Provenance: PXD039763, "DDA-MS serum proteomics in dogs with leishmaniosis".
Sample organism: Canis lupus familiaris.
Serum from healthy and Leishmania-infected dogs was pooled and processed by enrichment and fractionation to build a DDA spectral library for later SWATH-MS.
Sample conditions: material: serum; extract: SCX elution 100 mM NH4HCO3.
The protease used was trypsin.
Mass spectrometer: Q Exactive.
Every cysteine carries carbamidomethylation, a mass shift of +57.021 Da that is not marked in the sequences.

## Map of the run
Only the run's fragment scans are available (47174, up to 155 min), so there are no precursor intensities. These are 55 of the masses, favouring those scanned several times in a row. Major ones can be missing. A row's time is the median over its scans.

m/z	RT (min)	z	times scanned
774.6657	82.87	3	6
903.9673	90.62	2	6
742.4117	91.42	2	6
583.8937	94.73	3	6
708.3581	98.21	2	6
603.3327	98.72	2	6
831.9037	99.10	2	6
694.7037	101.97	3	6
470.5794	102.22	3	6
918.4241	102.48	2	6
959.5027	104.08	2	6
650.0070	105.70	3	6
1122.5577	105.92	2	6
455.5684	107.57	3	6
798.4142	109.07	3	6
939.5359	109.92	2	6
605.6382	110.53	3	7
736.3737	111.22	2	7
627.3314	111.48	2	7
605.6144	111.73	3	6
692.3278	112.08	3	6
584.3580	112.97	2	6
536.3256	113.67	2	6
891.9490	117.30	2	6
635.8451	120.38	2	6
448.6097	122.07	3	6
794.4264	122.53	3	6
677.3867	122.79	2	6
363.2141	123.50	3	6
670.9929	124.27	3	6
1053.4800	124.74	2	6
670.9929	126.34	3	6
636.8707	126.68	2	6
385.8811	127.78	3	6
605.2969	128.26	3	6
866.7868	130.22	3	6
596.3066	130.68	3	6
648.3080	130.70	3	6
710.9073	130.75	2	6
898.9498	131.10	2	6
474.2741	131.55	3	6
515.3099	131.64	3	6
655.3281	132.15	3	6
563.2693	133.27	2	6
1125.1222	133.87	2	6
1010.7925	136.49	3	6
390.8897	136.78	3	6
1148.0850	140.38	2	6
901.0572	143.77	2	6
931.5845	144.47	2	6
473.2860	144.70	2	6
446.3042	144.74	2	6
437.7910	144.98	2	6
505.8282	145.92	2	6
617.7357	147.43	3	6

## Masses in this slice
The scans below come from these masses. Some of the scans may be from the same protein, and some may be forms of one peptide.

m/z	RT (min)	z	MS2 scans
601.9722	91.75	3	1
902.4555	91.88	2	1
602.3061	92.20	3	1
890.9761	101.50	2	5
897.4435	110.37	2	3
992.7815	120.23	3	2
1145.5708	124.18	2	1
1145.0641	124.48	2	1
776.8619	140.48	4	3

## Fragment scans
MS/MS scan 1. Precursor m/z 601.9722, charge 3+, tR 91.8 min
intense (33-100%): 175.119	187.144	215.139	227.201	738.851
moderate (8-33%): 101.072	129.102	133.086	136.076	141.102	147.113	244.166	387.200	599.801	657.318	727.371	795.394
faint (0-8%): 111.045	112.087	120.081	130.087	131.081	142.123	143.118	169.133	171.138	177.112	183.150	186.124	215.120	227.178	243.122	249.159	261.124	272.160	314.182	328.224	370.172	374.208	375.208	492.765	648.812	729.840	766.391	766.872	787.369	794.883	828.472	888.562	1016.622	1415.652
Shortlist: {"TLIYDNSNRPSGVPDR": "strong, 90%"}
From: Ig-like domain-containing protein (A0A8I3Q448)
Annotation:
112.087	Imm-R-NH3
136.076	Imm-Y
175.119	y_1
187.144	a_2
215.139	b_2
227.178	LI internal
328.224	b_3
370.172	y_3-NH3
387.200	y_3
599.801	y_11(2+)
657.318	y_12(2+)
727.371	y_7
729.840	y_13-H2O(2+)
738.851	y_13(2+)
795.394	y_14(2+)

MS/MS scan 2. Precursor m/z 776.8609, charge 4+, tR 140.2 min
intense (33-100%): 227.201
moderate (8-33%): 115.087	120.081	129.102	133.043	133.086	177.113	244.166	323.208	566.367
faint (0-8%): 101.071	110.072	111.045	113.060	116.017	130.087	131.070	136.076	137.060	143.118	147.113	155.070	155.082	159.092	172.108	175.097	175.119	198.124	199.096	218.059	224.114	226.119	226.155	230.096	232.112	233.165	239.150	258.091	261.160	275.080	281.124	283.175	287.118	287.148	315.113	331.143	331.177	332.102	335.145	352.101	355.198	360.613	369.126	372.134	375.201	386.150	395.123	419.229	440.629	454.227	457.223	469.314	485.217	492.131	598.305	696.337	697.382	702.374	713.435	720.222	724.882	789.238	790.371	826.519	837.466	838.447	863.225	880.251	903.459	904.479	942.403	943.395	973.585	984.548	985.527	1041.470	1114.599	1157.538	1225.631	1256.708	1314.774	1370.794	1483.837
Shortlist: {"KLFDYCDVPQCVSTSFDCGKPQVEPK": "strong, 90%"}
From: Plasminogen (PLG, A0A8C0N481)
Annotation:
101.071	Imm-Q
120.081	Imm-F
129.102	y_1-H2O
130.087	y_1-NH3
133.043	Imm-C(cam)
136.076	Imm-Y
147.113	y_1
226.155	y_2-H2O
244.166	y_2
355.198	y_3-H2O
696.337	y_12(2+)
697.382	y_6
790.371	y_14(2+)
942.403	b_7
1041.470	b_8

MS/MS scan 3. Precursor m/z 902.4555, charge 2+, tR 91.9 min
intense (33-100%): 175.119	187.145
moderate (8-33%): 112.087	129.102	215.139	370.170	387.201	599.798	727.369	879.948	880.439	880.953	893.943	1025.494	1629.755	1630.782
Same neutral mass as scan 1, at another charge and at about the same time. The peaks in common include that scan's b_2, y_1, y_3, y_7 and y_11(2+).
Shortlist: {"TLIYDNSNRPSGVPDR": "strong, 90%"}
From: Ig-like domain-containing protein (A0A8I3Q448)
Annotation:
112.087	Imm-R-NH3
175.119	y_1
187.145	a_2
215.139	b_2
370.170	y_3-NH3
387.201	y_3
599.798	y_11(2+)
727.369	y_7
893.943	p-NH3(2+)

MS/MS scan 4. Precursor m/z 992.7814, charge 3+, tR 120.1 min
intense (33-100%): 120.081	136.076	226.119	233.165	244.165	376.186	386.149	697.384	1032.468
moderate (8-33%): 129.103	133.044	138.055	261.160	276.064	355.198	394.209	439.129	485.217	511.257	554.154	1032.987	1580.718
Shortlist: {"LFDYCDVPQCVSTSFDCGKPQVEPK": "weak, 60%", "other": "weak, 40%"}
From: Plasminogen (PLG, A0A8C0N481), if the peptide is right
Annotation:
120.081	Imm-F
129.103	y_1-H2O
133.044	Imm-C(cam)
136.076	Imm-Y
226.119	PQ internal
233.165	a_2
244.165	y_2
261.160	b_2
276.064	CD internal
355.198	y_3-H2O
376.186	b_3
386.149	PQC internal
439.129	DYC internal
485.217	VPQC internal
554.154	DYCD internal
697.384	y_6
1032.468	y_18(2+)

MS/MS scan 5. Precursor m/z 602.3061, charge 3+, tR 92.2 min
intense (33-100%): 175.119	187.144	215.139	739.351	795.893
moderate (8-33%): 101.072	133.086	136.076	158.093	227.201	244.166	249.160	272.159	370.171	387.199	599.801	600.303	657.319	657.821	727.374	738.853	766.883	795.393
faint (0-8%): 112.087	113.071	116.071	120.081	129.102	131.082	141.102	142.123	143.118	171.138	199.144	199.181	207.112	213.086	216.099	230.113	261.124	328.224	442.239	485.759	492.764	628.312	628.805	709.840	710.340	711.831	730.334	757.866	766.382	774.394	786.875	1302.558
Shortlist: {"TLIYDNSNRPSGVPDR picked at isotope +1": "very strong, 99%"}
From: Ig-like domain-containing protein (A0A8I3Q448)
Annotation:
112.087	Imm-R-NH3
136.076	Imm-Y
158.093	y_1-NH3
175.119	y_1
187.144	a_2
213.086	PD internal
215.139	b_2
328.224	b_3
370.171	y_3-NH3
387.199	y_3
442.239	y_8(2+)
599.801	y_11(2+)
600.303	y_11(2+) 13C
657.319	y_12(2+)
657.821	y_12(2+) 13C
727.374	y_7
730.334	y_13-NH3(2+)
738.853	y_13(2+)
739.351	y_13(2+) 13C
786.875	y_14-NH3(2+)
795.393	y_14(2+)
795.893	y_14(2+) 13C

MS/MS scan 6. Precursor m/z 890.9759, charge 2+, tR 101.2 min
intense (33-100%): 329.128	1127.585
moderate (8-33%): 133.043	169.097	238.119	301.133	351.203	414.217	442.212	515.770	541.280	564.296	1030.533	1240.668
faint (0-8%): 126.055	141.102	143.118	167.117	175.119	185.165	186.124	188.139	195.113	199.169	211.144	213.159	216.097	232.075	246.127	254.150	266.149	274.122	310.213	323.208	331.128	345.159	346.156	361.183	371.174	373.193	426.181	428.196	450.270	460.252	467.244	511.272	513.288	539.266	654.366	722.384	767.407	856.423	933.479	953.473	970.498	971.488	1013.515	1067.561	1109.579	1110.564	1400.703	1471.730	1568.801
Shortlist: {"VIPACLPPPNYVVADR": "very strong, 99%"}
From: Plasminogen (PLG, A0A8C0N481)
Annotation:
133.043	Imm-C(cam)
141.102	PA-CO internal
167.117	PP-CO internal
169.097	PA internal
175.119	y_1
185.165	a_2
195.113	PP internal
211.144	IP internal
213.159	b_2
232.075	AC internal
246.127	CL-CO internal
274.122	CL internal
310.213	b_3
329.128	PAC internal
345.159	ACL internal
361.183	y_3
371.174	CLP internal
442.212	IPAC internal
460.252	y_4
467.244	y_8(2+)
513.288	a_5
515.770	y_9(2+)
539.266	PACLP internal
541.280	b_5
564.296	y_10(2+)
654.366	b_6
722.384	y_6
933.479	y_8
1013.515	y_9-NH3
1030.533	y_9
1109.579	y_10-H2O
1110.564	y_10-NH3
1127.585	y_10
1240.668	y_11
1400.703	y_12
1471.730	y_13
1568.801	y_14

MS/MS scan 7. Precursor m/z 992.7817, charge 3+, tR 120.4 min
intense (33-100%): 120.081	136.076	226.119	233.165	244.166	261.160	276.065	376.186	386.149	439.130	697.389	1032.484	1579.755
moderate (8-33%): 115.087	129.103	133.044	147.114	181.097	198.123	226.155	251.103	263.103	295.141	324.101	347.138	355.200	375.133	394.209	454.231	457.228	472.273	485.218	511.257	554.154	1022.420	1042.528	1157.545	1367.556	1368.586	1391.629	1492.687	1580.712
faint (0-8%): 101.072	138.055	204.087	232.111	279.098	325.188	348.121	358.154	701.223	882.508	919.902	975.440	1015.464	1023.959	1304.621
Compared with scan 2, the neutral mass is about 128.09 Da lighter. Shared peaks include that scan's y_1, y_2 and y_6.
Shortlist: {"LFDYCDVPQCVSTSFDCGKPQVEPK": "very strong, 99%"}
From: Plasminogen (PLG, A0A8C0N481)
Annotation:
101.072	Imm-Q
120.081	Imm-F
129.103	y_1-H2O
133.044	Imm-C(cam)
136.076	Imm-Y
147.114	y_1
198.123	PQ-CO internal
226.119	PQ internal
226.155	y_2-H2O
233.165	a_2
244.166	y_2
251.103	DY-CO internal
261.160	b_2
263.103	FD internal
276.065	CD internal
279.098	DY internal
324.101	YC internal
325.188	VPQ internal
347.138	CVS internal
355.200	y_3-H2O
375.133	CDV internal
376.186	b_3
386.149	PQC internal
439.130	DYC internal
454.231	PQVE internal
472.273	y_4
485.218	VPQC internal
554.154	DYCD internal
697.389	y_6
882.508	y_8
975.440	y_17-NH3(2+)
1023.959	y_18-NH3(2+)
1032.484	y_18(2+)
1042.528	y_9
1157.545	y_10
1304.621	y_11
1492.687	y_13
1579.755	y_14

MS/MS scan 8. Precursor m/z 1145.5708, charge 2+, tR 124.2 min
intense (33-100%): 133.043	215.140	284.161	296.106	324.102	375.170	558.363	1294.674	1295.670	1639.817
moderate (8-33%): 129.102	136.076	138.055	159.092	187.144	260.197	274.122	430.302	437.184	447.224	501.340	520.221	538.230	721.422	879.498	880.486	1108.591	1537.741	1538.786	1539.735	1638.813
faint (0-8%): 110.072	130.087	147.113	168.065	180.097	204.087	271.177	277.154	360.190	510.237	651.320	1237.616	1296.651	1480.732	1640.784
Shortlist: {"TLCYITGWGETQGTYGAGLLK picked at isotope +1": "very strong, 99%"}
From: Plasminogen (PLG, A0A8C0N481)
Annotation:
129.102	y_1-H2O
130.087	y_1-NH3
133.043	Imm-C(cam)
136.076	Imm-Y
147.113	y_1
159.092	Imm-W
187.144	a_2
215.140	b_2
260.197	y_2
274.122	LC internal
277.154	YI internal
296.106	CY-CO internal
324.102	CY internal
375.170	b_3
430.302	y_4
437.184	LCY internal
501.340	y_5
510.237	a_4
520.221	b_4-H2O
538.230	b_4
558.363	y_6
651.320	b_5
721.422	y_7
879.498	y_9
1108.591	y_11
1294.674	y_13
1295.670	y_13 13C
1480.732	y_14
1537.741	y_15
1638.813	y_16
1639.817	y_16 13C

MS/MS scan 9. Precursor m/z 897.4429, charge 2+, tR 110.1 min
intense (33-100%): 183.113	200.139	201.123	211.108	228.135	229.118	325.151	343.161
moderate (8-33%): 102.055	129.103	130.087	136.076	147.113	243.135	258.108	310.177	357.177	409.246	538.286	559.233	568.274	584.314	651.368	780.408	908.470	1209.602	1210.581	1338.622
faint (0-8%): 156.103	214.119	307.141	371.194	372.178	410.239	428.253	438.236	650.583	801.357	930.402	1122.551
Shortlist: {"EVNLESDVQEIEVYK": "very strong, 99%"}
From: Plasminogen (PLG, A0A8C0N481)
Annotation:
102.055	a_1
129.103	y_1-H2O
130.087	y_1-NH3
136.076	Imm-Y
147.113	y_1
200.139	NL-CO internal
201.123	a_2
211.108	b_2-H2O
214.119	VN internal
228.135	NL internal
229.118	b_2
243.135	LE internal
258.108	QE internal
310.177	y_2
325.151	b_3-H2O
343.161	b_3
357.177	NLE internal
371.194	QEI internal
372.178	EIE internal
409.246	y_3
438.236	b_4-H2O
538.286	y_4
651.368	y_5
780.408	y_6
908.470	y_7
1122.551	y_9
1209.602	y_10
1338.622	y_11

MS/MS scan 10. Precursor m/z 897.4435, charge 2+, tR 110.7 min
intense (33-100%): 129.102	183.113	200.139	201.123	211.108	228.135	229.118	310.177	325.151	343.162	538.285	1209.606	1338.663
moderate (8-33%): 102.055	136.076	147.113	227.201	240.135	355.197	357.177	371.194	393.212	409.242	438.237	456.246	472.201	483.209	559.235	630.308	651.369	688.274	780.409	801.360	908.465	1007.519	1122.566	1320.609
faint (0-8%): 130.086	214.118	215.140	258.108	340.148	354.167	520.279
The same precursor as scan 9. The peaks in common include scan 9's y_2, y_3, y_4, y_5, y_6, y_7, y_9 and y_10.
Shortlist: {"EVNLESDVQEIEVYK": "very strong, 99%"}
From: Plasminogen (PLG, A0A8C0N481)
Annotation:
102.055	a_1
129.102	y_1-H2O
130.086	y_1-NH3
136.076	Imm-Y
147.113	y_1
200.139	NL-CO internal
201.123	a_2
211.108	b_2-H2O
214.118	VN internal
228.135	NL internal
229.118	b_2
258.108	QE internal
310.177	y_2
325.151	b_3-H2O
343.162	b_3
357.177	NLE internal
371.194	QEI internal
409.242	y_3
438.237	b_4-H2O
456.246	b_4
472.201	DVQE internal
520.279	y_4-H2O
538.285	y_4
651.369	y_5
780.409	y_6
908.465	y_7
1122.566	y_9
1209.606	y_10
1320.609	y_11-H2O
1338.663	y_11

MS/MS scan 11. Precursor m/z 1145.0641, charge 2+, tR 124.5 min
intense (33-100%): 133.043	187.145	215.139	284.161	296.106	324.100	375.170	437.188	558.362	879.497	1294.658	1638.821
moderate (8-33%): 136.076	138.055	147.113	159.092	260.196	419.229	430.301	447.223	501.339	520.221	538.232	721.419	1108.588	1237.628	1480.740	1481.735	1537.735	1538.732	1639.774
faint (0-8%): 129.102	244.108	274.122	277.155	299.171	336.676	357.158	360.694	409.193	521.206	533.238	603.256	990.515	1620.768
Shortlist: {"TLCYITGWGETQGTYGAGLLK": "very strong, 99%"}
From: Plasminogen (PLG, A0A8C0N481)
Annotation:
129.102	y_1-H2O
133.043	Imm-C(cam)
136.076	Imm-Y
147.113	y_1
159.092	Imm-W
187.145	a_2
215.139	b_2
244.108	GW internal
260.196	y_2
274.122	LC internal
277.155	YI internal
296.106	CY-CO internal
299.171	GAGL internal
324.100	CY internal
357.158	b_3-H2O
375.170	b_3
430.301	y_4
437.188	LCY internal
501.339	y_5
520.221	b_4-H2O
538.232	b_4
558.362	y_6
721.419	y_7
879.497	y_9
990.515	y_10-NH3
1108.588	y_11
1237.628	y_12
1294.658	y_13
1480.740	y_14
1481.735	y_14 13C
1638.821	y_16

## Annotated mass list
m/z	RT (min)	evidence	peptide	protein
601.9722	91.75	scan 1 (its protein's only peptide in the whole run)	TLIYDNSNRPSGVPDR	Ig-like domain-containing protein (A0A8I3Q448) (rests on one peptide)
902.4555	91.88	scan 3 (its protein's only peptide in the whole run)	TLIYDNSNRPSGVPDR	Ig-like domain-containing protein (A0A8I3Q448) (rests on one peptide)
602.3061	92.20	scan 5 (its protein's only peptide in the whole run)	TLIYDNSNRPSGVPDR picked at isotope +1	Ig-like domain-containing protein (A0A8I3Q448) (rests on one peptide)
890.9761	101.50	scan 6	VIPACLPPPNYVVADR	PLG
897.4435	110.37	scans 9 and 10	EVNLESDVQEIEVYK	PLG
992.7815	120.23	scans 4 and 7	LFDYCDVPQCVSTSFDCGKPQVEPK	PLG
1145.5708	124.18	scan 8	TLCYITGWGETQGTYGAGLLK picked at isotope +1	PLG
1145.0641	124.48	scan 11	TLCYITGWGETQGTYGAGLLK	PLG
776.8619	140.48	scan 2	KLFDYCDVPQCVSTSFDCGKPQVEPK	PLG

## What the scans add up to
- Scans 2, 6, 7, 8, 9, 10 and 11: 5 peptides of Plasminogen (PLG, A0A8C0N481). These scans cover residues 552-577, 644-658 and 683-719 of its 812 residues. Scan 4 may belong here too.